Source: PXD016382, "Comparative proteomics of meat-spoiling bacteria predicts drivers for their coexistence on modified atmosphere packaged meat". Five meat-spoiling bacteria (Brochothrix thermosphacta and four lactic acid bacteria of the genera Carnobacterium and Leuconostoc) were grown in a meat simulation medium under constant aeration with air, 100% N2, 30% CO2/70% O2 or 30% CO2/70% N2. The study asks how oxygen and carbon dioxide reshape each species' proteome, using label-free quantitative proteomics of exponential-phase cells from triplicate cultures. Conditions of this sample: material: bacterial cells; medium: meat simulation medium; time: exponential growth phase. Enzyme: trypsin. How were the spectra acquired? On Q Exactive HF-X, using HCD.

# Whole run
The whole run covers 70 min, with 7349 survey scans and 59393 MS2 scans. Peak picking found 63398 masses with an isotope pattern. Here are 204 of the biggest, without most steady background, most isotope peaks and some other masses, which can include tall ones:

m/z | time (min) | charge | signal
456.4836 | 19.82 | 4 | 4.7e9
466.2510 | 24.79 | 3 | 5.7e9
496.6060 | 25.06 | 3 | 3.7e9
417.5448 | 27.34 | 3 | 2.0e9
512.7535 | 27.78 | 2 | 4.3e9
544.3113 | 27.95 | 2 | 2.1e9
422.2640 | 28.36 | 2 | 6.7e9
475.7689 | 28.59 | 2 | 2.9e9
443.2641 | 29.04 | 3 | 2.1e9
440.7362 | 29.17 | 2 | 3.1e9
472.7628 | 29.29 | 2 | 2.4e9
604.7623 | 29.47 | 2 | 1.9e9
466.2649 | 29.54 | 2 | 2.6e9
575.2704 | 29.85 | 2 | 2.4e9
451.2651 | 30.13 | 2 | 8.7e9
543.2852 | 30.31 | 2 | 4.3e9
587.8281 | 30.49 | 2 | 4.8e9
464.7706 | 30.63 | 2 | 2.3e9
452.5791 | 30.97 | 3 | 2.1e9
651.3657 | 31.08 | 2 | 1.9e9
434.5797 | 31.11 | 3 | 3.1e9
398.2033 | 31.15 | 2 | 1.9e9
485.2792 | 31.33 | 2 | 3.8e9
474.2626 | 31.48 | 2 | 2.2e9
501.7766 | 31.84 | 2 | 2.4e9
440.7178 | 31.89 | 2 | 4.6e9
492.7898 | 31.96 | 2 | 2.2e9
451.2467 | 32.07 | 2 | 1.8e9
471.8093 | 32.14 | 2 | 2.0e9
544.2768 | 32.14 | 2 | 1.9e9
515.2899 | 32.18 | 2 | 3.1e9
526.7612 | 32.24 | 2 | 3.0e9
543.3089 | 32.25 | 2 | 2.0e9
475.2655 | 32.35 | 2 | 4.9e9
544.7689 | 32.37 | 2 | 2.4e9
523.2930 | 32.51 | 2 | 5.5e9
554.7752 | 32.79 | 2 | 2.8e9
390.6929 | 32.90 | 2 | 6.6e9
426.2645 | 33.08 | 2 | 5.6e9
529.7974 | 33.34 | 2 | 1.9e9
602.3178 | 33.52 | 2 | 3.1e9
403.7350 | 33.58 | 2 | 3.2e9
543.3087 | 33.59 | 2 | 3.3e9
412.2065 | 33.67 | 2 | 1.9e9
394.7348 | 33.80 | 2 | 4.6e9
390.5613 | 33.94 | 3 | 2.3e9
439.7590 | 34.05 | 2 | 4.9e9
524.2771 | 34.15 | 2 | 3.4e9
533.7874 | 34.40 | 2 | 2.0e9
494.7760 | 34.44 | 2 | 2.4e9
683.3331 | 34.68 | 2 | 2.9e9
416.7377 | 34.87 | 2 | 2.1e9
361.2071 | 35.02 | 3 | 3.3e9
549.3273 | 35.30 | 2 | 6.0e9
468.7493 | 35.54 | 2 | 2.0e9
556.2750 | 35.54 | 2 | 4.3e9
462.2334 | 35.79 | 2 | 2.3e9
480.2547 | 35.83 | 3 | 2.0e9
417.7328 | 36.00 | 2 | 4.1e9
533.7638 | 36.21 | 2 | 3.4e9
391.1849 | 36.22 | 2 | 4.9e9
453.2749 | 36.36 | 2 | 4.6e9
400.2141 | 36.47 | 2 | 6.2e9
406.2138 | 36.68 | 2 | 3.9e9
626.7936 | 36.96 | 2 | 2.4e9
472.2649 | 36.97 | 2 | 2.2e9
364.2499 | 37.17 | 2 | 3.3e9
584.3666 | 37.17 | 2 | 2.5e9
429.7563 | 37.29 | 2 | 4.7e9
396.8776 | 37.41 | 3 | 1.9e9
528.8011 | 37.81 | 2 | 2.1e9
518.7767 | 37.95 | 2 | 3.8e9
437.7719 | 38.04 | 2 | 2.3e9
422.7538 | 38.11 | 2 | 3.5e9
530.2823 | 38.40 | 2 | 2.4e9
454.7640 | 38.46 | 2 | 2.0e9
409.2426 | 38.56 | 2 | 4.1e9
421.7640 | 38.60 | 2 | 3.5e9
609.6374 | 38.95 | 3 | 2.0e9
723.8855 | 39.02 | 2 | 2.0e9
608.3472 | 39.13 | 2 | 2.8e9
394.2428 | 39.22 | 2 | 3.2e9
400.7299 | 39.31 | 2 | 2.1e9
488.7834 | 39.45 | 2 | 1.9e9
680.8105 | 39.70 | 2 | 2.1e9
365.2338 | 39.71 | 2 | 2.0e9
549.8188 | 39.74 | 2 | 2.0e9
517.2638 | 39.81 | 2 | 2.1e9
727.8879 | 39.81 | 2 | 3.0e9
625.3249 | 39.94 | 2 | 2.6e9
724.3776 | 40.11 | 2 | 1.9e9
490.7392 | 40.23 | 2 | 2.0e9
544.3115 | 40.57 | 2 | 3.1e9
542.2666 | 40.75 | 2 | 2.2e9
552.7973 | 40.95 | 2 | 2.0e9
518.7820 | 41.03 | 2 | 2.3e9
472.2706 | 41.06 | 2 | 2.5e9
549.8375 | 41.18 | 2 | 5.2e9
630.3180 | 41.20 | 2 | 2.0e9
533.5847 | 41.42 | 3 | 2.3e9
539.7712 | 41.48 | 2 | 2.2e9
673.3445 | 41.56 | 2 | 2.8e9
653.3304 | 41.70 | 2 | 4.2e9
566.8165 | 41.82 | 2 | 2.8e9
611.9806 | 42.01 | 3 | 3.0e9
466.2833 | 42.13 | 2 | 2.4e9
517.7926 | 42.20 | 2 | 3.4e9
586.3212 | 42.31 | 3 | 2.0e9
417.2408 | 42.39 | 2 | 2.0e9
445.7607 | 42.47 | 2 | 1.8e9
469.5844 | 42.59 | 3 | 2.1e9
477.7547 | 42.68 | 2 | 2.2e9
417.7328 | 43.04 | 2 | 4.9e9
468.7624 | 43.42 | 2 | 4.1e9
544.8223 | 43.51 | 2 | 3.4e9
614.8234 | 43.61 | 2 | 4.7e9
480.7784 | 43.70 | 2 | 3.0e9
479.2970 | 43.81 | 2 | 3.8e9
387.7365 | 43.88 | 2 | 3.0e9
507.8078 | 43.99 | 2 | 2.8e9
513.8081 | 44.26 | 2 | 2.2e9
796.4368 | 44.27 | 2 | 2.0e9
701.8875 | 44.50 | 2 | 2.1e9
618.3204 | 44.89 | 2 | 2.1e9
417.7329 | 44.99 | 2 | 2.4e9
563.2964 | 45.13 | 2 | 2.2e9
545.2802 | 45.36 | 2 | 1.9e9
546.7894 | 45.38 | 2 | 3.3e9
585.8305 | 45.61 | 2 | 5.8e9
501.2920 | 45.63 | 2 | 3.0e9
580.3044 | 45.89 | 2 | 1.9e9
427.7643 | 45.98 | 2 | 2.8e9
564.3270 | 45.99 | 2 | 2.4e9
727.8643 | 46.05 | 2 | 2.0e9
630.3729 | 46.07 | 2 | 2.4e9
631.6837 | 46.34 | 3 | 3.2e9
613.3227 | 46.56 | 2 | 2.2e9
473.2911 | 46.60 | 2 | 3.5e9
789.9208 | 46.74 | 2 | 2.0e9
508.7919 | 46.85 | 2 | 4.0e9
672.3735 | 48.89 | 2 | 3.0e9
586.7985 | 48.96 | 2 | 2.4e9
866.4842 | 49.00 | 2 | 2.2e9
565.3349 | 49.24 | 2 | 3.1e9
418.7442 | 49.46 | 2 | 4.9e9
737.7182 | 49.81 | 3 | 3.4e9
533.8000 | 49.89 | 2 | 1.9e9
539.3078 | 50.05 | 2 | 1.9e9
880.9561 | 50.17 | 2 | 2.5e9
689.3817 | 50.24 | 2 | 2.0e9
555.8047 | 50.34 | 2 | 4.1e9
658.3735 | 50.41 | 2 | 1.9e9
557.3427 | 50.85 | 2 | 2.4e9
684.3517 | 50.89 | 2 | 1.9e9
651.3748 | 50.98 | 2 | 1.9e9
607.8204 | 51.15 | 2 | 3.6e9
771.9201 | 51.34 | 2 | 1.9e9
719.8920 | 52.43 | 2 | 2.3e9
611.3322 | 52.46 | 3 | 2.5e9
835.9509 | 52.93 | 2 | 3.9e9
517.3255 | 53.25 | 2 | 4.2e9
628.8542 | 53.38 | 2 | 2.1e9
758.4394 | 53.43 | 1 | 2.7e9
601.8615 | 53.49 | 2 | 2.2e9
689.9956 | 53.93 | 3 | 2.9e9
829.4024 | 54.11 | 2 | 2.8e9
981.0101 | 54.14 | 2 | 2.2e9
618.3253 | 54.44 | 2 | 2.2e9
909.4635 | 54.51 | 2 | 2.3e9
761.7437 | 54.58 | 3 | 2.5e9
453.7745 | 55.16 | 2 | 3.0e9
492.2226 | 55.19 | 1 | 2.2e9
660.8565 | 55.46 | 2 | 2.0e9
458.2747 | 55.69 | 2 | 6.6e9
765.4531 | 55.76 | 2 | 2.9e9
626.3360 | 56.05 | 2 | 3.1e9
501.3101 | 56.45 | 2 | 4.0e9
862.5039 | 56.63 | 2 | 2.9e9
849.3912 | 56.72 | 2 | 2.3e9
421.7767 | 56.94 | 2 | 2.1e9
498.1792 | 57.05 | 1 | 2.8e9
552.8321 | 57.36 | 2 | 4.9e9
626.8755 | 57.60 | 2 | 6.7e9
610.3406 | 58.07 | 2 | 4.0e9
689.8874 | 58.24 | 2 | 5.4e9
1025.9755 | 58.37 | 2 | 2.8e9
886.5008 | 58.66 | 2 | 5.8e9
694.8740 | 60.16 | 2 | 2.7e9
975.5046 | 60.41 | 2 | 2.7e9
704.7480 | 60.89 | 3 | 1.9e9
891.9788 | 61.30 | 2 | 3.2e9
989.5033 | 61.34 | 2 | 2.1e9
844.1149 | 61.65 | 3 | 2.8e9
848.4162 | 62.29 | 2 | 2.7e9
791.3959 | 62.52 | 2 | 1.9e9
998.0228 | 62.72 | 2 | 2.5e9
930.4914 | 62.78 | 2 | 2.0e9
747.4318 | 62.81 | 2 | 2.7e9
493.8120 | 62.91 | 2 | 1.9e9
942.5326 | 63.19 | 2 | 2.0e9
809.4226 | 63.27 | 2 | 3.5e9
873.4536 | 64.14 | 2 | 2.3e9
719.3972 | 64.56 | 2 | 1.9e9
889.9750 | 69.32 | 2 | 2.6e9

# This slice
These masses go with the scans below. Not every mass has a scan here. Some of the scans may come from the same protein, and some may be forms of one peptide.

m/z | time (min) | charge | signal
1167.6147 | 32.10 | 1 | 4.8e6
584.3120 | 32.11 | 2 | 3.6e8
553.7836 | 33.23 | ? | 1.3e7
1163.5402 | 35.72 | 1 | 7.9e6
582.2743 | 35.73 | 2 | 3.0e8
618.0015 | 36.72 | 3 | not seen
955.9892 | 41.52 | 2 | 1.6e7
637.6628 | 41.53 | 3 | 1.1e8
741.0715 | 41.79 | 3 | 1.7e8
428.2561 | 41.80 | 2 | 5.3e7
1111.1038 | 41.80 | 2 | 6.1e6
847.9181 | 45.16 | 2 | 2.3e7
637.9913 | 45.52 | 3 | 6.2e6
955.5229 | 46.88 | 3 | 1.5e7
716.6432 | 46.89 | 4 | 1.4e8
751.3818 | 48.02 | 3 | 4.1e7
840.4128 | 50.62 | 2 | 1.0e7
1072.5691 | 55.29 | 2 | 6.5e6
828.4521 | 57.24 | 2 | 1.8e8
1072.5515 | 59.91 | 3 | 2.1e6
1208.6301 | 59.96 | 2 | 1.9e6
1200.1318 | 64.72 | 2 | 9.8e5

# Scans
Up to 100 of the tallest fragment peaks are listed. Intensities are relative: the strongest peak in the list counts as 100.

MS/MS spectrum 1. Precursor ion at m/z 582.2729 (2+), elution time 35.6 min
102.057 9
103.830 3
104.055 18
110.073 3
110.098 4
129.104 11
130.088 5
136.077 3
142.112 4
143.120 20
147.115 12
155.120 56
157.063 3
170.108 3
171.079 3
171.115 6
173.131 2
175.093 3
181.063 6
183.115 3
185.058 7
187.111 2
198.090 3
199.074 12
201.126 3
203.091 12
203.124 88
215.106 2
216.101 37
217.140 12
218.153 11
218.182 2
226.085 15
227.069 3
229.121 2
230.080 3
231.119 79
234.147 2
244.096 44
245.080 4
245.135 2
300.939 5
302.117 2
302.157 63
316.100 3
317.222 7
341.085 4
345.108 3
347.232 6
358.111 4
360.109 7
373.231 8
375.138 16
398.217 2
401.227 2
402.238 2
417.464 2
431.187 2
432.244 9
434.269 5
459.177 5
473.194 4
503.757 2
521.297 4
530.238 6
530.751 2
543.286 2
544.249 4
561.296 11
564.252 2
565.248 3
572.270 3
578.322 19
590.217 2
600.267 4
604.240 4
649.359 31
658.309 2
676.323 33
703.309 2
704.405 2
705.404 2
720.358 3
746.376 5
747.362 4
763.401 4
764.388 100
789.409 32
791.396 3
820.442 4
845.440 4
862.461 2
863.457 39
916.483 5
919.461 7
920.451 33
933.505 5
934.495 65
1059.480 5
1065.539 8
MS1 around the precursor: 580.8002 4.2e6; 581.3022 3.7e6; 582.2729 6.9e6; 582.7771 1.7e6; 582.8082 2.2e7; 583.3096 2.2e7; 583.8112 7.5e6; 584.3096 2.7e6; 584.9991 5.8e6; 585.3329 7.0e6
Peak identities: 147.115 y1+, 218.153 y2+, 317.222 y3+, 561.296 y5+, 676.323 y6+, 789.409 y7+, 920.451 y8+, 244.096 b2+, 375.138 b3+, 129.104 y1-H2O+, 130.088 y1-NH3+, 201.126 y2-NH3+, 543.286 y5-H2O+, 658.309 y6-H2O+, 226.085 b2-H2O+, 227.069 b2-NH3+, 358.111 b3-NH3+, 216.101 a2+, 360.109 internal DED, 459.177 internal DEDV, 473.194 internal IDED, 102.057 imm. E, 104.055 imm. M
Matches:
1) NEMIDEDVAK [almost certain]
From: DNA-directed RNA polymerase subunit beta' (rpoC, A0A9Q3SUC4)

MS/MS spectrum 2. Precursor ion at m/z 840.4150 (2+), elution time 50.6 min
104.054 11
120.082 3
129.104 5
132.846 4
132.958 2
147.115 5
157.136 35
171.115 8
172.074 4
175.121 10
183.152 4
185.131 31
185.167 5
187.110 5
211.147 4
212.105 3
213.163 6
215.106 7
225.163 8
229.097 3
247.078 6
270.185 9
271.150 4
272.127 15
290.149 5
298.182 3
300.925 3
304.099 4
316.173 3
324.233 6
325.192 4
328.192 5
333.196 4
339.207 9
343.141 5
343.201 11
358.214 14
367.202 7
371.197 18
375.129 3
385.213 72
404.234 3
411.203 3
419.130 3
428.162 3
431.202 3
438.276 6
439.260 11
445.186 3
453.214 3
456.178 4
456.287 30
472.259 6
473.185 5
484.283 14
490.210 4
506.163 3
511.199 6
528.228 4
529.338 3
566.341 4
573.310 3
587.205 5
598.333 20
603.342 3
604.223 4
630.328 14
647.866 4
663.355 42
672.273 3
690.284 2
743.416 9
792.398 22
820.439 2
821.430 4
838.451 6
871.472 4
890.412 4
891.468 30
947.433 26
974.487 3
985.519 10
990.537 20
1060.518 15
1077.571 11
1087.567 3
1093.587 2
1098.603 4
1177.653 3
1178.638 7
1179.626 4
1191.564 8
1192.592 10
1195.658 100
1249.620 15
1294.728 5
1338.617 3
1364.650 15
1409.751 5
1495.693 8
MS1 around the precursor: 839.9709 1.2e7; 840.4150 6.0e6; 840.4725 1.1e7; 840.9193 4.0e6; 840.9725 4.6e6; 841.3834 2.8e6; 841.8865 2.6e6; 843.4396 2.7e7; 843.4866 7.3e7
Peak identities: 175.121 y1+, 290.149 y2+, 453.214 y3+, 663.355 y5+, 792.398 y6+, 891.468 y7+, 990.537 y8+, 1077.571 y9+, 1192.592 y10+, 1249.620 y11+, 1364.650 y12+, 1495.693 y13+, 185.131 b2+, 316.173 b3+, 431.202 b4+, 690.284 b7+, 672.273 b7-H2O+, 157.136 a2+, 304.099 internal MDG, 328.192 internal VVE, 419.130 internal MDGN[Deamidated], 439.260 internal VEPL, 104.054 imm. M
Matches:
1) AIMDGN[Deamidated]SVVEPLYDR [almost certain]
From: DNA-directed RNA polymerase subunit beta' (rpoC, A0A9Q3SUC4)

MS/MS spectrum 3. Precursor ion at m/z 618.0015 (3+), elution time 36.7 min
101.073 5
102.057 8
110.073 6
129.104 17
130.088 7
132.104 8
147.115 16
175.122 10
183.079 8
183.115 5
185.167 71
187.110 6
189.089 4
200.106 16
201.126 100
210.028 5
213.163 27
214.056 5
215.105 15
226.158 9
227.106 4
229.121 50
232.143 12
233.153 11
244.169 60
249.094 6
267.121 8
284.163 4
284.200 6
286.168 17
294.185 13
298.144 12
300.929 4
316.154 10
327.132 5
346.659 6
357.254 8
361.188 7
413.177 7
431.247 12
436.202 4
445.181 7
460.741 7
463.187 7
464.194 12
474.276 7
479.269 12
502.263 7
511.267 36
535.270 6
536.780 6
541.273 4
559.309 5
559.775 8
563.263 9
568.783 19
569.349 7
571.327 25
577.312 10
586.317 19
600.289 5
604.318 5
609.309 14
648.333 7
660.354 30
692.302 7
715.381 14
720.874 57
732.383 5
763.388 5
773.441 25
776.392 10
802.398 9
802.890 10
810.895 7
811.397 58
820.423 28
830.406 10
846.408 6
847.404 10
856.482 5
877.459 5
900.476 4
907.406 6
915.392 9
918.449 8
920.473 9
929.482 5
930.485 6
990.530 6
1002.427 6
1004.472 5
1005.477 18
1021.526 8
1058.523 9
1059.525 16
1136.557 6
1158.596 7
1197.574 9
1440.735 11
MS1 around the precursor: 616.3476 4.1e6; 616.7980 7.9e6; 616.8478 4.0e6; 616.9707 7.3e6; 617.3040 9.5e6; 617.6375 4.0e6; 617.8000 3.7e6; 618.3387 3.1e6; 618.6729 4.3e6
Peak identities: 147.115 y1+, 244.169 y2+, 357.254 y3+, 900.476 y8+, 1440.735 y13+, 720.874 y13++, 820.423 y15++, 213.163 b2+, 284.200 b3+, 129.104 y1-H2O+, 130.088 y1-NH3+, 226.158 y2-H2O+, 776.392 y14-NH3++, 185.167 a2+, 298.144 internal PEA, 101.073 imm. Q, 102.057 imm. E
Matches:
1) VIAQPEADKETTPDIPK [almost certain]
From: DNA-directed RNA polymerase subunit beta' (rpoC, A0A9Q3SUC4)

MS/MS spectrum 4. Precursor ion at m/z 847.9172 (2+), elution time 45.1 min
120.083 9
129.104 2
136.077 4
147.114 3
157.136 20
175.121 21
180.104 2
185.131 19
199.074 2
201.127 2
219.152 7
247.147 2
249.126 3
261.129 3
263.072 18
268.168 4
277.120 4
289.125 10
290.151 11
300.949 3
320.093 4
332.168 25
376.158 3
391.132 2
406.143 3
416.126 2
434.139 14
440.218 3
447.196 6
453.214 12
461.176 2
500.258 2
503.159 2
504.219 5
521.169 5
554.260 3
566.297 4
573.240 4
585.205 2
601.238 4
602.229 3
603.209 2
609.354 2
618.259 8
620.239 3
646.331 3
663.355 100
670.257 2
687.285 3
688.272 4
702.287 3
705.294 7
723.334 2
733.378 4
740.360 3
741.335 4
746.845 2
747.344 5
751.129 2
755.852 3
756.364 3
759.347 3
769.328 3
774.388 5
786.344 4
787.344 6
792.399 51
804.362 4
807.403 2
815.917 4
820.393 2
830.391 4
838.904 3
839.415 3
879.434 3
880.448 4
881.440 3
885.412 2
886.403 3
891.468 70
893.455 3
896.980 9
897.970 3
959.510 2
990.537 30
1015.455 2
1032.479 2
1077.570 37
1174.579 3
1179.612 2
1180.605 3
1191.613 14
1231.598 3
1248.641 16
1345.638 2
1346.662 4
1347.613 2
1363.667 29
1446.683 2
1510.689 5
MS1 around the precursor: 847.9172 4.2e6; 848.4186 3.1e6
Relative to scan 2, this peptide measures about 15.00 Da heavier. The peaks in common include scan 2's y1+, y2+, y3+, y5+, y6+, y7+, y8+ and y9+. Shifted by that mass: that scan's b7+ to 705.294, y13+ to 1510.689.
Peak identities: 175.121 y1+, 290.151 y2+, 453.214 y3+, 566.297 y4+, 663.355 y5+, 792.399 y6+, 891.468 y7+, 990.537 y8+, 1077.570 y9+, 1191.613 y10+, 1248.641 y11+, 1363.667 y12+, 1510.689 y13+, 755.852 y13++, 185.131 b2+, 332.168 b3+, 447.196 b4+, 504.219 b5+, 618.259 b6+, 705.294 b7+, 804.362 b8+, 1032.479 b10+, 646.331 y5-NH3+, 774.388 y6-H2O+, 1174.579 y10-NH3+, 746.845 y13-H2O++, 747.344 y13-NH3++, 268.168 b3-CH4SO+, 440.218 b5-CH4SO+, 554.260 b6-CH4SO+, 601.238 b6-NH3+, 687.285 b7-H2O+, 688.272 b7-NH3+, 787.344 b8-NH3+, 886.403 b9-NH3+, 1015.455 b10-NH3+, 157.136 a2+, 815.917 precursor-CH4SO++, 838.904 precursor-H2O++, 261.129 internal IM[Oxidation], 263.072 internal M[Oxidation]D, 320.093 internal M[Oxidation]DG, 376.158 internal IM[Oxidation]D, 434.139 internal M[Oxidation]DGN, 136.077 imm. Y
Matches:
1) AIM[Oxidation]DGNSVVEPLYDR [almost certain]
From: DNA-directed RNA polymerase subunit beta' (rpoC, A0A9Q3SUC4)

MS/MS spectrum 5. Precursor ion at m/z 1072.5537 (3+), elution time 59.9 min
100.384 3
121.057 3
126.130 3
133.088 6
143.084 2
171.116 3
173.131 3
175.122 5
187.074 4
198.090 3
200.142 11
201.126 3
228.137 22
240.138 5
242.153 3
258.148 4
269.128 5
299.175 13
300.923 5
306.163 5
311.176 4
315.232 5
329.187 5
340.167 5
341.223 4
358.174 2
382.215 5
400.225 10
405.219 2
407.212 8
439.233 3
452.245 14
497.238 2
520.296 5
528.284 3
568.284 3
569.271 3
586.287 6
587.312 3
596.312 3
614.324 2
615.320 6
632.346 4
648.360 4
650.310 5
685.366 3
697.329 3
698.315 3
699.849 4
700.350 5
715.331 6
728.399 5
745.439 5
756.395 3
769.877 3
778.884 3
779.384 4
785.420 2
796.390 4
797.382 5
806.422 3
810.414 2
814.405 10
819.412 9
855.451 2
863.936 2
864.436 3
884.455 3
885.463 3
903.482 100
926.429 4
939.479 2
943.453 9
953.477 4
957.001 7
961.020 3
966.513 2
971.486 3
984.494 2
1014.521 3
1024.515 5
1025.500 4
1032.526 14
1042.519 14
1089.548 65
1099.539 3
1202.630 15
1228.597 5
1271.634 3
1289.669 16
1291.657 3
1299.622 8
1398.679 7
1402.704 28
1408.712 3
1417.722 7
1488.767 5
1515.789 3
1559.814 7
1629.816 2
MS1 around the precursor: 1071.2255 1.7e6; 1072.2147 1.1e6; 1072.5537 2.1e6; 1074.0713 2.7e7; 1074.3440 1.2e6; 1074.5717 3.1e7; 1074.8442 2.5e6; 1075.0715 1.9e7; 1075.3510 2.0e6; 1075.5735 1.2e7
Peak identities: 175.122 y1+, 306.163 y2+, 407.212 y3+, 520.296 y4+, 648.360 y5+, 806.422 y7+, 903.482 y8+, 452.245 y8++, 1032.526 y9+, 1089.548 y10+, 1202.630 y11+, 1289.669 y12+, 1417.722 y13+, 1488.767 y14+, 1559.814 y15+, 228.137 b2+, 299.175 b3+, 400.225 b4+, 586.287 b6+, 715.331 b7+, 814.405 b8+, 943.453 b9+, 1042.519 b10+, 1099.539 b11+, 1228.597 b12+, 1299.622 b13+, 1398.679 b14+, 885.463 y8-H2O+, 1014.521 y9-H2O+, 382.215 b4-H2O+, 439.233 b5-H2O+, 568.284 b6-H2O+, 697.329 b7-H2O+, 698.315 b7-NH3+, 796.390 b8-H2O+, 797.382 b8-NH3+, 926.429 b9-NH3+, 1024.515 b10-H2O+, 1025.500 b10-NH3+, 200.142 a2+, 1271.634 a13+, 143.084 internal AA, 171.116 internal AV, 173.131 internal TV-CO, 187.074 internal GE, 201.126 internal TV, 240.138 internal VGT-H2O, 242.153 internal QL, 258.148 internal VGT, 311.176 internal QSI-H2O, 329.187 internal QSI, 358.174 internal AAQS
Matches:
1) NLATGEEVEVGEAVGTVAAQSIGEPGTQLTMR with an M+1 precursor [almost certain]
From: DNA-directed RNA polymerase subunit beta' (rpoC, A0A9Q3SUC4)

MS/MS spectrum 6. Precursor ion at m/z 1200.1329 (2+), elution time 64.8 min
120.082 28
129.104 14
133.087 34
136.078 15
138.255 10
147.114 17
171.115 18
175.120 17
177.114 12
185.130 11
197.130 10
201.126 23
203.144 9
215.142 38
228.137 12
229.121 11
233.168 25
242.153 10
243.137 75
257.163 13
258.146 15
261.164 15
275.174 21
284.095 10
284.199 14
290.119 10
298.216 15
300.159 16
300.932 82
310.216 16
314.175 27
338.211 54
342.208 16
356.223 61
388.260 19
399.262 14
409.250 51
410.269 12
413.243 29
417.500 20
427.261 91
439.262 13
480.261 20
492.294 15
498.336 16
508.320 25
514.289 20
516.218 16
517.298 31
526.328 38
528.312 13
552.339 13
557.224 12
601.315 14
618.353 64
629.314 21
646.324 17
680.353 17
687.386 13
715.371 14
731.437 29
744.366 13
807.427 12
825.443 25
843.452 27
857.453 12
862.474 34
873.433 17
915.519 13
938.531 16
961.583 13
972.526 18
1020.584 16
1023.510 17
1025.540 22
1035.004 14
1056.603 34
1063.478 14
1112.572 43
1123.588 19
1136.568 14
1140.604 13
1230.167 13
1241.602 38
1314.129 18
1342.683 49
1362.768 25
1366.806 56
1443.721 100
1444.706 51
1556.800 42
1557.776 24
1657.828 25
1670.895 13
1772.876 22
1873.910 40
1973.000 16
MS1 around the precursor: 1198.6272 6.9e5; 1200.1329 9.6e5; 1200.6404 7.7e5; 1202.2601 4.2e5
Peak identities: 147.114 y1+, 275.174 y2+, 388.260 y3+, 517.298 y4+, 618.353 y5+, 731.437 y6+, 862.474 y7+, 1025.540 y8+, 1112.572 y9+, 1241.602 y10+, 1342.683 y11+, 1443.721 y12+, 1556.800 y13+, 1657.828 y14+, 1772.876 y15+, 1873.910 y16+, 1973.000 y17+, 243.137 b2+, 356.223 b3+, 427.261 b4+, 526.328 b5+, 843.452 b8+, 129.104 y1-H2O+, 257.163 y2-H2O+, 258.146 y2-NH3+, 601.315 y5-NH3+, 338.211 b3-H2O+, 409.250 b4-H2O+, 508.320 b5-H2O+, 825.443 b8-H2O+, 938.531 b9-H2O+, 215.142 a2+, 399.262 a4+, 498.336 a5+, 171.115 internal AV, 185.130 internal LA, 201.126 internal VT, 242.153 internal IQ, 284.199 internal LAV, 298.216 internal LLA, 136.078 imm. Y
Matches:
1) ELLAVTDTLTTESYMLTEIQK [almost certain]
From: DNA-directed RNA polymerase subunit beta' (rpoC, A0A9Q3SUC4)

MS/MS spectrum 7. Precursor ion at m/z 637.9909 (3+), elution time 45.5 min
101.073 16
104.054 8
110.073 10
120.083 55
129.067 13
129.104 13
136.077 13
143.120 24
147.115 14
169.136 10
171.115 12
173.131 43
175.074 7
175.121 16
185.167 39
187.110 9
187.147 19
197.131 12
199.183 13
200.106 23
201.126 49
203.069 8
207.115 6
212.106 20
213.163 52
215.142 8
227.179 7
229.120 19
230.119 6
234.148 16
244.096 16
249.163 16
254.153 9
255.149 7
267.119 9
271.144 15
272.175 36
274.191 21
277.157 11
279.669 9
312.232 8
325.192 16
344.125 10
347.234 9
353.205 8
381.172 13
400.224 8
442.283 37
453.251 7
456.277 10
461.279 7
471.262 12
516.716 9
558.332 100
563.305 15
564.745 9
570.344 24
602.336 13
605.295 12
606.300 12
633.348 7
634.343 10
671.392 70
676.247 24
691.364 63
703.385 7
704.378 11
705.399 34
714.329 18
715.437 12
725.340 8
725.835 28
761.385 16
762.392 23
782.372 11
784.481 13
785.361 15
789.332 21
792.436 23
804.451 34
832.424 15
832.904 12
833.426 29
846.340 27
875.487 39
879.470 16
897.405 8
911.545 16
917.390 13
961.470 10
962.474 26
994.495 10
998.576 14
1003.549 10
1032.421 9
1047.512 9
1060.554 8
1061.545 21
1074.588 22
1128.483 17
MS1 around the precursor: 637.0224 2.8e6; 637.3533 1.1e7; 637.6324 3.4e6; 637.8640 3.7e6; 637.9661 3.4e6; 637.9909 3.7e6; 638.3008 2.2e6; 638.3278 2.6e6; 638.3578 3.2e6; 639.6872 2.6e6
Peak identities: 175.121 y1+, 272.175 y2+, 442.283 y4+, 570.344 y5+, 671.392 y6+, 784.481 y7+, 714.329 b7+, 785.361 b8+, 1128.483 b12+, 564.745 b12++, 255.149 y2-NH3+, 101.073 imm. Q, 110.073 imm. H, 120.083 imm. F
Matches:
1) N[Deamidated]FHTGGVAGGNDITQGLPR [highly likely]
From: DNA-directed RNA polymerase subunit beta' (rpoC, A0A9Q3SUC4)

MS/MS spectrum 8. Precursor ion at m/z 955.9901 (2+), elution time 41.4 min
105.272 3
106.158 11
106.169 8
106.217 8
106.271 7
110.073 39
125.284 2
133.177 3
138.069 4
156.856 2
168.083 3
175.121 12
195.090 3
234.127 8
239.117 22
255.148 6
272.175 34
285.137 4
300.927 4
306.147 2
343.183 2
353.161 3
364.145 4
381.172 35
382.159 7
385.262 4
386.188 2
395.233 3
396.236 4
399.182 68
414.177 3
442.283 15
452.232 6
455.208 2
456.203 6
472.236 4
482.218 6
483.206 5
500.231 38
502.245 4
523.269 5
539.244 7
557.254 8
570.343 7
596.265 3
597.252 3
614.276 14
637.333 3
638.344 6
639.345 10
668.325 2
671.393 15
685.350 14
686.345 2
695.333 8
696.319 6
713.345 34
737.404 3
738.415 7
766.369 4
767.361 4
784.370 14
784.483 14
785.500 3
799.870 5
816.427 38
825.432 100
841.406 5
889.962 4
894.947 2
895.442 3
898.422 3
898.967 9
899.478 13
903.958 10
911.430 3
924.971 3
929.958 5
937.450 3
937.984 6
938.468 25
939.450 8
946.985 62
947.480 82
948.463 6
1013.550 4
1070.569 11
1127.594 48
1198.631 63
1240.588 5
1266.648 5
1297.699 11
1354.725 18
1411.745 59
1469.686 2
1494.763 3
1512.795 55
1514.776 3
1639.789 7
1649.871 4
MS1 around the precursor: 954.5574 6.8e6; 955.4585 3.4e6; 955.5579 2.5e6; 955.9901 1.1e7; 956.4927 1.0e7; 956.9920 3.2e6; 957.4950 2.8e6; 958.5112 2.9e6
Against scan 7, this peptide measures about 0.99 Da lighter. Shared peaks include scan 7's y1+, y2+, y4+, y5+, y6+ and y7+. Shifted by that mass: scan 7's b7+ to 713.345.
Peak identities: 175.121 y1+, 272.175 y2+, 385.262 y3+, 442.283 y4+, 570.343 y5+, 671.393 y6+, 784.483 y7+, 1013.550 y9+, 1070.569 y10+, 1127.594 y11+, 1198.631 y12+, 1297.699 y13+, 1354.725 y14+, 1411.745 y15+, 1512.795 y16+, 825.432 y17++, 898.967 y18++, 399.182 b3+, 500.231 b4+, 557.254 b5+, 614.276 b6+, 713.345 b7+, 841.406 b9+, 898.422 b10+, 1240.588 b13+, 1469.686 b15+, 1639.789 b17+, 255.148 y2-NH3+, 816.427 y17-H2O++, 889.962 y18-H2O++, 381.172 b3-H2O+, 382.159 b3-NH3+, 482.218 b4-H2O+, 483.206 b4-NH3+, 539.244 b5-H2O+, 596.265 b6-H2O+, 597.252 b6-NH3+, 695.333 b7-H2O+, 696.319 b7-NH3+, 766.369 b8-H2O+, 767.361 b8-NH3+, 234.127 a2+, 472.236 a4+, 685.350 a7+, 946.985 precursor-H2O++, 947.480 precursor-NH3++, 239.117 internal HT, 285.137 internal FH, 353.161 internal HTGG, 386.188 internal FHT, 110.073 imm. H
Matches:
1) NFHTGGVAGGNDITQGLPR [almost certain]
From: DNA-directed RNA polymerase subunit beta' (rpoC, A0A9Q3SUC4)

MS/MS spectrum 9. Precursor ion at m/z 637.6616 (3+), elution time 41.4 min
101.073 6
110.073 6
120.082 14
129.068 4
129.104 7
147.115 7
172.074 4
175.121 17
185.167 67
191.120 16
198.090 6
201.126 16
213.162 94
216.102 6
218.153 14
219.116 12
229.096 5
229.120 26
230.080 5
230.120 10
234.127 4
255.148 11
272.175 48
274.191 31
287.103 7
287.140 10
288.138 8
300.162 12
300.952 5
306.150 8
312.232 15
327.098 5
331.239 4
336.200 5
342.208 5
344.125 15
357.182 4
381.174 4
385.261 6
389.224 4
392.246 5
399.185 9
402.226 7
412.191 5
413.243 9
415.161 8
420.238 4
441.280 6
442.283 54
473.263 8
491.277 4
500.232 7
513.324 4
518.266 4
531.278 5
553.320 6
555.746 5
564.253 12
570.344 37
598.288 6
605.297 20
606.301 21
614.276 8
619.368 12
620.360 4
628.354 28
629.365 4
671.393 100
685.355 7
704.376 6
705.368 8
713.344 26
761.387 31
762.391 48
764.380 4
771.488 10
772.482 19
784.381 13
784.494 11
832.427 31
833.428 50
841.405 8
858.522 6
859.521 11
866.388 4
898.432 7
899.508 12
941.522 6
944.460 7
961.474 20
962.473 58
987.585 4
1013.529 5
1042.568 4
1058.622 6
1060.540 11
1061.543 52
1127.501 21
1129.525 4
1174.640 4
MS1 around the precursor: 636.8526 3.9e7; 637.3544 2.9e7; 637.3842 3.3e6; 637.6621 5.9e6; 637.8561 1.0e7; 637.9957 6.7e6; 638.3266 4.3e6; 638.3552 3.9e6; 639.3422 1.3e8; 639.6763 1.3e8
The same neutral mass as scan 8, at another charge and at about the same time. The peaks in common include scan 8's b9+, b10+, y1+, y2+, y3+, y4+, y5+ and y6+.
Peak identities: 175.121 y1+, 272.175 y2+, 385.261 y3+, 442.283 y4+, 570.344 y5+, 671.393 y6+, 336.200 y6++, 899.508 y8+, 399.185 b3+, 500.232 b4+, 614.276 b6+, 713.344 b7+, 784.381 b8+, 841.405 b9+, 898.432 b10+, 1127.501 b12+, 564.253 b12++, 255.148 y2-NH3+, 553.320 y5-NH3+, 381.174 b3-H2O+, 555.746 b12-NH3++, 234.127 a2+, 685.355 a7+, 198.090 internal TGG-H2O, 216.102 internal TGG, 229.096 internal GGN, 287.103 internal GND, 287.140 internal TQG, 344.125 internal GGND, 101.073 imm. Q, 110.073 imm. H, 120.082 imm. F
Matches:
1) NFHTGGVAGGNDITQGLPR [almost certain]
From: DNA-directed RNA polymerase subunit beta' (rpoC, A0A9Q3SUC4)
Another precursor seems to contribute: VLVEAGVSEDVR, 2+, precursor 636.85. Ions: 213.162 b2+, 274.191 y2+, 312.232 b3+, 441.280 b4+, 518.266 y4+, 605.297 y5+, 761.387 y7+, 832.427 y8+, 961.474 y9+, 1060.540 y10+

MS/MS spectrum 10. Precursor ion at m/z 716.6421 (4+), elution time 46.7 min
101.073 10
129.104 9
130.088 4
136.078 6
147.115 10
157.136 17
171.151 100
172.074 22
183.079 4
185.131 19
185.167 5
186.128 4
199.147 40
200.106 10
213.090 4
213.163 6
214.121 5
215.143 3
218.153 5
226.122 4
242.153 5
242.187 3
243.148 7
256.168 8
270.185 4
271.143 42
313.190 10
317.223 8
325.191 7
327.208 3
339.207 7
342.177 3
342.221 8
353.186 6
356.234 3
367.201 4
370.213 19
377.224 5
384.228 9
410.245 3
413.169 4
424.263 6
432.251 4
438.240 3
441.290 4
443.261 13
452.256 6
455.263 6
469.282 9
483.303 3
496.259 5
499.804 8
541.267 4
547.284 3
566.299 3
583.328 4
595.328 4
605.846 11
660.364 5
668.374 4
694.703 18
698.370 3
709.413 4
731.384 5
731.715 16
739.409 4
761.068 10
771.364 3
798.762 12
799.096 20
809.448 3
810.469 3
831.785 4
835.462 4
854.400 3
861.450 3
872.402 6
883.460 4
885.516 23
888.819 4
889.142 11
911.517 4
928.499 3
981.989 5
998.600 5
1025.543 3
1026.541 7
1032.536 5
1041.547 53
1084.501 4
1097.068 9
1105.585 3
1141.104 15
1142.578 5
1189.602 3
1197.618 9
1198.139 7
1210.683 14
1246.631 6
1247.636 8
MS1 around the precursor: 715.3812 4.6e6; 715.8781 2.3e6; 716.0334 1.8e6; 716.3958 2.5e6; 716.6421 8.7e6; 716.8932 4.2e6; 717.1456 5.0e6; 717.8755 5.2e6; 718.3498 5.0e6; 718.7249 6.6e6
Peak identities: 147.115 y1+, 218.153 y2+, 317.223 y3+, 432.251 y4+, 547.284 y5+, 660.364 y6+, 885.516 y8+, 443.261 y8++, 998.600 y9+, 499.804 y9++, 1210.683 y11+, 605.846 y11++, 835.462 y15++, 928.499 y17++, 1041.547 y19++, 694.703 y19+++, 1105.585 y20++, 1141.104 y21++, 761.068 y21+++, 798.762 y22+++, 831.785 y23+++, 199.147 b2+, 256.168 b3+, 370.213 b4+, 469.282 b5+, 129.104 y1-H2O+, 130.088 y1-NH3+, 1032.536 y19-H2O++, 1097.068 y20-NH3++, 353.186 b4-NH3+, 452.256 b5-NH3+, 171.151 a2+, 441.290 a5+, 157.136 internal IA-CO, 172.074 internal GN, 185.131 internal IA, 185.167 internal VI-CO, 186.128 internal NV-CO, 200.106 internal AQ, 213.090 internal PD, 213.163 internal VI, 214.121 internal NV, 226.122 internal QP, 242.187 internal KL, 271.143 internal VGN, 313.190 internal IAQ, 327.208 internal NVI, 384.228 internal GNVI, 410.245 internal IAQP, 413.169 internal PEAD, 541.267 internal PEADK, 668.374 internal PKLDDV, 101.073 imm. Q, 799.096 y22+++ M+1
Matches:
1) VVGNVIAQPEADKETTPDIPKLDDVAK with an M+1 precursor [almost certain]
From: DNA-directed RNA polymerase subunit beta' (rpoC, A0A9Q3SUC4)

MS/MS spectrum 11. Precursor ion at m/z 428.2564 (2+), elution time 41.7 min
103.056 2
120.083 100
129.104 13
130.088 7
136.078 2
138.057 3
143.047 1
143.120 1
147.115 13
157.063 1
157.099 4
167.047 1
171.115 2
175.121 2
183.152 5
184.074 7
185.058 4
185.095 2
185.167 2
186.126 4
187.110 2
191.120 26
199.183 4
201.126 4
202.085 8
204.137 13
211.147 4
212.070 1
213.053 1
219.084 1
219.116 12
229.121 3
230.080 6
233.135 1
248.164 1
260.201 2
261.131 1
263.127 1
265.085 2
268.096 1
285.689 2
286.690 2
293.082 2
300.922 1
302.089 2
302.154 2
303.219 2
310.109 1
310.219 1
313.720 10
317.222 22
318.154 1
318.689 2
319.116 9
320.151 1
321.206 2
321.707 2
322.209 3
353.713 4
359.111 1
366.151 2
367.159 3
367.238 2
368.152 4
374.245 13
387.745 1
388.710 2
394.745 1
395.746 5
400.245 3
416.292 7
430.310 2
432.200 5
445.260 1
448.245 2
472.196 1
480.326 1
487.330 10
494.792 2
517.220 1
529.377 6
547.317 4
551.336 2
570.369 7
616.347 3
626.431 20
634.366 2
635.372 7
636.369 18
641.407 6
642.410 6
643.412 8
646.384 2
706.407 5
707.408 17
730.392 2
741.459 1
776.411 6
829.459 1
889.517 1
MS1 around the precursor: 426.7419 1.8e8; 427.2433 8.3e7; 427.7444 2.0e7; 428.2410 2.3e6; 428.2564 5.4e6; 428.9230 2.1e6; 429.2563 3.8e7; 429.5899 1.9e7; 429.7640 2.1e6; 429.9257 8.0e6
Peak identities: 147.115 y1+, 260.201 y2+, 317.222 y3+, 416.292 y4+, 529.377 y5+, 626.431 y6+, 313.720 y6++, 741.459 y7+, 230.080 b2+, 129.104 y1-H2O+, 130.088 y1-NH3+, 212.070 b2-H2O+, 213.053 b2-NH3+, 310.109 b3-NH3+, 202.085 a2+
Matches:
1) NDPLVGLK [almost certain]
From: DNA-directed RNA polymerase subunit beta' (rpoC, A0A9Q3SUC4)

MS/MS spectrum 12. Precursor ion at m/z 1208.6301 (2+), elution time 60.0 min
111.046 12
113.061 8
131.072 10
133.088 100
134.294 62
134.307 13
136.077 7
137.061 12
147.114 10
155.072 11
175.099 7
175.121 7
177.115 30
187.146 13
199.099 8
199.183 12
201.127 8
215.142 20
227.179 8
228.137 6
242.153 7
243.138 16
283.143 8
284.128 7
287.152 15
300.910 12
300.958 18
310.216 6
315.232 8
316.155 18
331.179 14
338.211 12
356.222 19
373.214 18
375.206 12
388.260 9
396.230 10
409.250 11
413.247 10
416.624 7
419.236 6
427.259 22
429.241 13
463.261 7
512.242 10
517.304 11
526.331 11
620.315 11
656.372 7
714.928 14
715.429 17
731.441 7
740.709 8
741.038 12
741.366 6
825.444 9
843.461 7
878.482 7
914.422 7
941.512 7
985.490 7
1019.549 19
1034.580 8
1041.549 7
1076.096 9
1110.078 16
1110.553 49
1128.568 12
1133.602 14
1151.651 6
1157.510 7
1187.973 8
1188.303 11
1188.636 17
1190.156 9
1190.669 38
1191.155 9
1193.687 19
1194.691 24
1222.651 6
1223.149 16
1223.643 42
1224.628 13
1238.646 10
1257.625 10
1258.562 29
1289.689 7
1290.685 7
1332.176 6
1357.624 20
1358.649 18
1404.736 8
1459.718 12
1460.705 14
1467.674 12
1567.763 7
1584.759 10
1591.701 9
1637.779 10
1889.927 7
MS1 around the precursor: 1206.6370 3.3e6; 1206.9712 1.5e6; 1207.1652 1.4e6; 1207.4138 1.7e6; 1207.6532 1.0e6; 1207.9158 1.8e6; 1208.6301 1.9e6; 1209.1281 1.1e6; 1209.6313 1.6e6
Peak identities: 147.114 y1+, 388.260 y3+, 517.304 y4+, 731.441 y6+, 878.482 y7+, 1041.549 y8+, 1128.568 y9+, 1257.625 y10+, 1358.649 y11+, 1459.718 y12+, 1889.927 y16+, 243.138 b2+, 356.222 b3+, 427.259 b4+, 526.331 b5+, 843.461 b8+, 1110.553 y9-H2O+, 620.315 y10-H2O++, 338.211 b3-H2O+, 409.250 b4-H2O+, 825.444 b8-H2O+, 215.142 a2+, 316.155 internal VTD, 136.077 imm. Y
Matches:
1) ELLAVTDTLTTESYM[Oxidation]LTEIQK with an M+1 precursor [almost certain]
From: DNA-directed RNA polymerase subunit beta' (rpoC, A0A9Q3SUC4)

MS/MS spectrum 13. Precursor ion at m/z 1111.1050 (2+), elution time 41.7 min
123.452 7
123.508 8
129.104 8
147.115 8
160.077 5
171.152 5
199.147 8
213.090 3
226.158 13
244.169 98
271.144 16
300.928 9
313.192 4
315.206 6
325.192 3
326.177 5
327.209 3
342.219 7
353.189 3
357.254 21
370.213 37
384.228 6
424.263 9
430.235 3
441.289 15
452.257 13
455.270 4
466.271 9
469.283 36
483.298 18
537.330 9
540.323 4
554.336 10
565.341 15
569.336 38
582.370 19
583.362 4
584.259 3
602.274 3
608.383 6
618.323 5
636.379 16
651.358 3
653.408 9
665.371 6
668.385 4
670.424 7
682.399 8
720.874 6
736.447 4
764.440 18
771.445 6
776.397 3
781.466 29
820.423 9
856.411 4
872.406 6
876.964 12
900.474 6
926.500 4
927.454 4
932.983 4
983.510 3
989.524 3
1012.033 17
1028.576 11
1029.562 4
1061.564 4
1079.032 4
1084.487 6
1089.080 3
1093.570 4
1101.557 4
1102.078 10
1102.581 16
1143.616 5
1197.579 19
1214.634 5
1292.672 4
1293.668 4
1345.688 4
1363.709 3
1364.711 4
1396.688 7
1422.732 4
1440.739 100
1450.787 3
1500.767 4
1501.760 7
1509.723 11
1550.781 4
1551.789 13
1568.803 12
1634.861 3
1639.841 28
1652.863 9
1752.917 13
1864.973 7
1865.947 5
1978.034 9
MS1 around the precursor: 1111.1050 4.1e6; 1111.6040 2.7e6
Against scan 3, the neutral mass is about 369.21 Da heavier. The peaks in common include that scan's y1+, y2+, y3+, y8+, y13+, y13++ and y15++. Shifted by that mass: scan 3's b2+ to 582.370 (b6+ here), b3+ to 653.408 (b7+ here).
Peak identities: 147.115 y1+, 244.169 y2+, 357.254 y3+, 569.336 y5+, 900.474 y8+, 1028.576 y9+, 1214.634 y11+, 1440.739 y13+, 720.874 y13++, 1568.803 y14+, 1639.841 y15+, 820.423 y15++, 1752.917 y16+, 876.964 y16++, 926.500 y17++, 1012.033 y19++, 1061.564 y20++, 199.147 b2+, 370.213 b4+, 469.283 b5+, 582.370 b6+, 653.408 b7+, 781.466 b8+, 1652.863 b16+, 932.983 b18++, 1978.034 b19+, 989.524 b19++, 129.104 y1-H2O+, 226.158 y2-H2O+, 1422.732 y13-H2O+, 1550.781 y14-H2O+, 776.397 y14-NH3++, 353.189 b4-NH3+, 452.257 b5-NH3+, 565.341 b6-NH3+, 636.379 b7-NH3+, 764.440 b8-NH3+, 1634.861 b16-H2O+, 171.152 a2+, 342.219 a4+, 441.289 a5+, 1102.581 precursor-NH3++, 213.090 internal PD, 271.144 internal VGN, 313.192 internal IAQ, 326.177 internal PDI, 327.209 internal NVI, 384.228 internal GNVI
Matches:
1) VVGNVIAQPEADKETTPDIPK [almost certain]
From: DNA-directed RNA polymerase subunit beta' (rpoC, A0A9Q3SUC4)

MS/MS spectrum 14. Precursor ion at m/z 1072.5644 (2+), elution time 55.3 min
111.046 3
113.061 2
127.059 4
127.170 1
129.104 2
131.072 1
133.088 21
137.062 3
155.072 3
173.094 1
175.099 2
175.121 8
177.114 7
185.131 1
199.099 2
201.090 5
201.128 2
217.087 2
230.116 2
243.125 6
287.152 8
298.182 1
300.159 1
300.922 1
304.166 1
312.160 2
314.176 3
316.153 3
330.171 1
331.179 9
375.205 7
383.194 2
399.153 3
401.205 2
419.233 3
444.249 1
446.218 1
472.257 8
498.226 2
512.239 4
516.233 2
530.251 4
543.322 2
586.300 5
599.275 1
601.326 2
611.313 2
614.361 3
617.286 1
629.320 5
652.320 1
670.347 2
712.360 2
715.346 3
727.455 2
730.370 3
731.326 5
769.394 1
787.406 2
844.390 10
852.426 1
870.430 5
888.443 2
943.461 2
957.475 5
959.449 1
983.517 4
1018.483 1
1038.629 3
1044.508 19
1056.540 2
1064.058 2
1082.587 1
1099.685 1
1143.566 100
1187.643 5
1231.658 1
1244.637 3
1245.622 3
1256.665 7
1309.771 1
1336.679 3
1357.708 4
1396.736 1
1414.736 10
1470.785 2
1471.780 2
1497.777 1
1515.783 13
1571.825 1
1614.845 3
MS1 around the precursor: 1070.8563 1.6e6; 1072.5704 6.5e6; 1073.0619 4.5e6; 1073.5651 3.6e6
Peak identities: 175.121 y1+, 304.166 y2+, 375.205 y3+, 472.257 y4+, 586.300 y5+, 715.346 y6+, 844.390 y7+, 957.475 y8+, 1044.508 y9+, 1143.566 y10+, 1256.665 y11+, 1357.708 y12+, 1414.736 y13+, 1515.783 y14+, 1614.845 y15+, 201.090 b2+, 314.176 b3+, 401.205 b4+, 530.251 b5+, 629.320 b6+, 730.370 b7+, 888.443 b9+, 1187.643 b12+, 670.347 y12-H2O++, 1396.736 y13-H2O+, 1497.777 y14-H2O+, 383.194 b4-H2O+, 512.239 b5-H2O+, 611.313 b6-H2O+, 712.360 b7-H2O+, 870.430 b9-H2O+, 983.517 b10-H2O+, 1082.587 b11-H2O+, 173.094 a2+, 601.326 a6+, 201.128 internal IS, 217.087 internal SE, 312.160 internal EIS-H2O, 316.153 internal SEV, 330.171 internal EIS
Matches:
1) AEISEVTGTIVSIEENPAER [highly likely]
From: DNA-directed RNA polymerase subunit beta' (rpoC, A0A9Q3SUC4)

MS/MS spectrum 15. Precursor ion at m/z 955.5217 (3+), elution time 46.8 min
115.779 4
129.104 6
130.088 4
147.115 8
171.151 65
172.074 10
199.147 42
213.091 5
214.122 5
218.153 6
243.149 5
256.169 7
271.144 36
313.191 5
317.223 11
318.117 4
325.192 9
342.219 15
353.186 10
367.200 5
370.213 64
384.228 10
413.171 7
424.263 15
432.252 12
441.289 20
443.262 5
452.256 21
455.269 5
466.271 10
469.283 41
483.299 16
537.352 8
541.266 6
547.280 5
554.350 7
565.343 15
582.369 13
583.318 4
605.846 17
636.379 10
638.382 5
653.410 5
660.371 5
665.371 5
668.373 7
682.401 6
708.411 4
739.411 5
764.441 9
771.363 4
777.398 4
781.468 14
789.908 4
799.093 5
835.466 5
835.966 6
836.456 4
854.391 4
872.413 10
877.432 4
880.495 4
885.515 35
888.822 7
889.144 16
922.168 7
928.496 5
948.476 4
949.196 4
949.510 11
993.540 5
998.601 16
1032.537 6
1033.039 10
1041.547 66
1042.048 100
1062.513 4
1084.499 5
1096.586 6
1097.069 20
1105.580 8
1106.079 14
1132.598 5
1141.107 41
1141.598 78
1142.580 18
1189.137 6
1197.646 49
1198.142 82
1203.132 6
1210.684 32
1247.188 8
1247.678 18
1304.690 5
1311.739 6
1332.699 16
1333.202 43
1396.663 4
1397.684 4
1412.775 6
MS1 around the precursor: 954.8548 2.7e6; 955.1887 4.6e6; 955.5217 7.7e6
Peak identities: 147.115 y1+, 218.153 y2+, 317.223 y3+, 432.252 y4+, 547.280 y5+, 660.371 y6+, 885.515 y8+, 443.262 y8++, 998.601 y9+, 1210.684 y11+, 605.846 y11++, 1311.739 y12+, 1412.775 y13+, 835.466 y15++, 928.496 y17++, 1041.547 y19++, 1105.580 y20++, 1141.107 y21++, 1197.646 y22++, 1332.699 y25++, 199.147 b2+, 256.169 b3+, 370.213 b4+, 469.283 b5+, 582.369 b6+, 653.410 b7+, 781.468 b8+, 129.104 y1-H2O+, 130.088 y1-NH3+, 1032.537 y19-H2O++, 1033.039 y19-NH3++, 1097.069 y20-NH3++, 1189.137 y22-NH3++, 353.186 b4-NH3+, 452.256 b5-NH3+, 565.343 b6-NH3+, 636.379 b7-NH3+, 764.441 b8-NH3+, 171.151 a2+, 342.219 a4+, 441.289 a5+, 172.074 internal GN, 213.091 internal PD, 214.122 internal NV, 271.144 internal VGN, 313.191 internal IAQ, 384.228 internal GNVI, 413.171 internal PEAD, 541.266 internal PEADK, 668.373 internal PKLDDV, 835.966 y15++ M+1, 1042.048 y19++ M+1, 1106.079 y20++ M+1, 1198.142 y22++ M+1, 1333.202 y25++ M+1
Matches:
1) VVGNVIAQPEADKETTPDIPKLDDVAK with an M+2 precursor [almost certain]
From: DNA-directed RNA polymerase subunit beta' (rpoC, A0A9Q3SUC4)

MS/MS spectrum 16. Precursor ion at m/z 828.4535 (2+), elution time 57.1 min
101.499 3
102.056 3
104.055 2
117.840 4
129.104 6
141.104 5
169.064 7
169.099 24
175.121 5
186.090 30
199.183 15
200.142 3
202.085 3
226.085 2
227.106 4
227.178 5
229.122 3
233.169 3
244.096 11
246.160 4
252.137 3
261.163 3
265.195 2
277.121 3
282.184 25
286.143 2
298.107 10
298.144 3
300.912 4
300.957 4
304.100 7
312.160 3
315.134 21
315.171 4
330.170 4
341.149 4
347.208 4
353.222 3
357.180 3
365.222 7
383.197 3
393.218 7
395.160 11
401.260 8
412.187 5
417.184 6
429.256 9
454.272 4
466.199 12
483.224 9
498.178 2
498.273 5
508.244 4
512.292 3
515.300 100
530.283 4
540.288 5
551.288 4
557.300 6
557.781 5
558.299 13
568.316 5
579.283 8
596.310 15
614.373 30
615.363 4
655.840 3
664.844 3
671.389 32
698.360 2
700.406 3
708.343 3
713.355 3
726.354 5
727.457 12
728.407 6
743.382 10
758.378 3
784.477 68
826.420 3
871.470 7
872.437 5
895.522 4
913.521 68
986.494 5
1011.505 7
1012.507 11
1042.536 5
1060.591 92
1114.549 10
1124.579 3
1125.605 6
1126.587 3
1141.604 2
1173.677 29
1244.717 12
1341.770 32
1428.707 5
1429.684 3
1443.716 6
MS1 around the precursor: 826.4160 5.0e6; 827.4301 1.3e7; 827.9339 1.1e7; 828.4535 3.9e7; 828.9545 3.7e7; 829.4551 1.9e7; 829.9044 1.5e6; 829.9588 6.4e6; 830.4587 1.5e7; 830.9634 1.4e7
Peak identities: 175.121 y1+, 246.160 y2+, 347.208 y3+, 515.300 y5+, 614.373 y6+, 727.457 y7+, 784.477 y8+, 913.521 y9+, 1060.591 y10+, 1173.677 y11+, 1244.717 y12+, 1341.770 y13+, 671.389 y13++, 186.090 b2+, 315.134 b3+, 412.187 b4+, 483.224 b5+, 596.310 b6+, 743.382 b7+, 1042.536 b10+, 1141.604 b11+, 498.273 y5-NH3+, 169.064 b2-NH3+, 298.107 b3-NH3+, 395.160 b4-NH3+, 466.199 b5-NH3+, 579.283 b6-NH3+, 726.354 b7-NH3+, 1124.579 b11-NH3+, 568.316 a6+, 141.104 internal PA-CO, 169.099 internal PA, 226.085 internal NE-H2O, 227.106 internal EP, 233.169 internal LF-CO, 244.096 internal NE, 261.163 internal LF, 277.121 internal FE, 282.184 internal PAL, 298.144 internal EPA, 341.149 internal NEP, 429.256 internal PALF, 558.299 internal PALFE, 102.056 imm. E
Matches:
1) ANEPALFEGLVPATAR [almost certain]
From: DNA-directed RNA polymerase subunit beta' (rpoC, A0A9Q3SUC4)

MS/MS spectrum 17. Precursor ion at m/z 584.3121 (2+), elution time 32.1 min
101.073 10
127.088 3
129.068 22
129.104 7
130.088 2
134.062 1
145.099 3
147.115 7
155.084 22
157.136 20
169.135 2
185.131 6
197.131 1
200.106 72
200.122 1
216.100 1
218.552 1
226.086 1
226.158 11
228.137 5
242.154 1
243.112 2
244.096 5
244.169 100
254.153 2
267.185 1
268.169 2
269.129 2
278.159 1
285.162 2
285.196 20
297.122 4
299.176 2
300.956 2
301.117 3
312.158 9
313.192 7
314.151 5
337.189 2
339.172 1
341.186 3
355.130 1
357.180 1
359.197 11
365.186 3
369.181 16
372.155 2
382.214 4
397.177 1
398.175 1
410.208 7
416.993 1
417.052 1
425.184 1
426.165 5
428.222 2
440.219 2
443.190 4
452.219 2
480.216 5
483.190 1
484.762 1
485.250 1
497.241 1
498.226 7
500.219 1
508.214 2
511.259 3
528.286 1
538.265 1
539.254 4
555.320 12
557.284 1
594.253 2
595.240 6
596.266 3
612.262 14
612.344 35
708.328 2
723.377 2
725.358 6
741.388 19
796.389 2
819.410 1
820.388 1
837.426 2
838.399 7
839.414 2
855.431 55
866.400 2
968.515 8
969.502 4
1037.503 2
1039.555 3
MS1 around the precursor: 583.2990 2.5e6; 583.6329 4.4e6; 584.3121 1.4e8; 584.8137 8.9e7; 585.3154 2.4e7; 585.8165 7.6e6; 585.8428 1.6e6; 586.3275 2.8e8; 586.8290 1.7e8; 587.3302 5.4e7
Peak identities: 147.115 y1+, 244.169 y2+, 359.197 y3+, 555.320 y5+, 612.344 y6+, 741.388 y7+, 855.431 y8+, 428.222 y8++, 968.515 y9+, 484.762 y9++, 1039.555 y10+, 129.068 b2+, 200.106 b3+, 313.192 b4+, 129.104 y1-H2O+, 130.088 y1-NH3+, 226.158 y2-H2O+, 341.186 y3-H2O+, 723.377 y7-H2O+, 837.426 y8-H2O+, 838.399 y8-NH3+, 410.208 b5-NH3+, 538.265 b6-H2O+, 539.254 b6-NH3+, 101.073 a2+, 285.196 a4+, 127.088 internal GP-CO, 155.084 internal GP, 157.136 internal AI-CO, 169.135 internal PV-CO, 185.131 internal AI, 197.131 internal PV, 216.100 internal NE-CO, 226.086 internal NE-H2O, 228.137 internal IN, 244.096 internal NE, 254.153 internal GPV, 299.176 internal AIN, 301.117 internal NEG, 312.158 internal PVD, 339.172 internal INE-H2O, 357.180 internal INE, 369.181 internal GPVD, 398.175 internal NEGP
Matches:
1) GAAINEGPVDPK [almost certain]
From: DNA-directed RNA polymerase subunit beta' (rpoC, A0A9Q3SUC4)

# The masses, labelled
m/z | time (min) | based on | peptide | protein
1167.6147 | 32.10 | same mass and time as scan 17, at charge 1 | GAAINEGPVDPK | rpoC
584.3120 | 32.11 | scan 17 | GAAINEGPVDPK | rpoC
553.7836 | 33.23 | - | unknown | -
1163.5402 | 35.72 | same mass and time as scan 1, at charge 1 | NEMIDEDVAK | rpoC
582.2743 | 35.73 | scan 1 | NEMIDEDVAK | rpoC
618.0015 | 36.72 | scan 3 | VIAQPEADKETTPDIPK | rpoC
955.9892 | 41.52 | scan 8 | NFHTGGVAGGNDITQGLPR | rpoC
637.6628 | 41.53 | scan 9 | NFHTGGVAGGNDITQGLPR | rpoC
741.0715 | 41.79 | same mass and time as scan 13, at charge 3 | VVGNVIAQPEADKETTPDIPK | rpoC
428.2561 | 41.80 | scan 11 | NDPLVGLK | rpoC
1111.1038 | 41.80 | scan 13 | VVGNVIAQPEADKETTPDIPK | rpoC
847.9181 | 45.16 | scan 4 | AIM[Oxidation]DGNSVVEPLYDR | rpoC
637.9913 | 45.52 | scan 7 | N[Deamidated]FHTGGVAGGNDITQGLPR | rpoC
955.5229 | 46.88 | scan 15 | VVGNVIAQPEADKETTPDIPKLDDVAK with an M+2 precursor | rpoC
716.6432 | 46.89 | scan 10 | VVGNVIAQPEADKETTPDIPKLDDVAK with an M+1 precursor | rpoC
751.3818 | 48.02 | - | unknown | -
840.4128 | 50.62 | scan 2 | AIMDGN[Deamidated]SVVEPLYDR | rpoC
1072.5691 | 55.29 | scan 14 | AEISEVTGTIVSIEENPAER | rpoC
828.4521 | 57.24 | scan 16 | ANEPALFEGLVPATAR | rpoC
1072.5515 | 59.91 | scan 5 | NLATGEEVEVGEAVGTVAAQSIGEPGTQLTMR with an M+1 precursor | rpoC
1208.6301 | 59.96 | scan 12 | ELLAVTDTLTTESYM[Oxidation]LTEIQK with an M+1 precursor | rpoC
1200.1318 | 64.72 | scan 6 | ELLAVTDTLTTESYMLTEIQK | rpoC

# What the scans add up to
- Scans 1, 2, 3, 4, 5, 6, 7, 8, 9, 10, 11, 12, 13, 14, 15, 16 and 17: 12 peptides of DNA-directed RNA polymerase subunit beta' (rpoC, A0A9Q3SUC4). These scans cover residues 829-843, 866-875, 907-957, 971-990, 1024-1056, 1105-1120, 1158-1165 and 1190-1216 of its 1220 residues.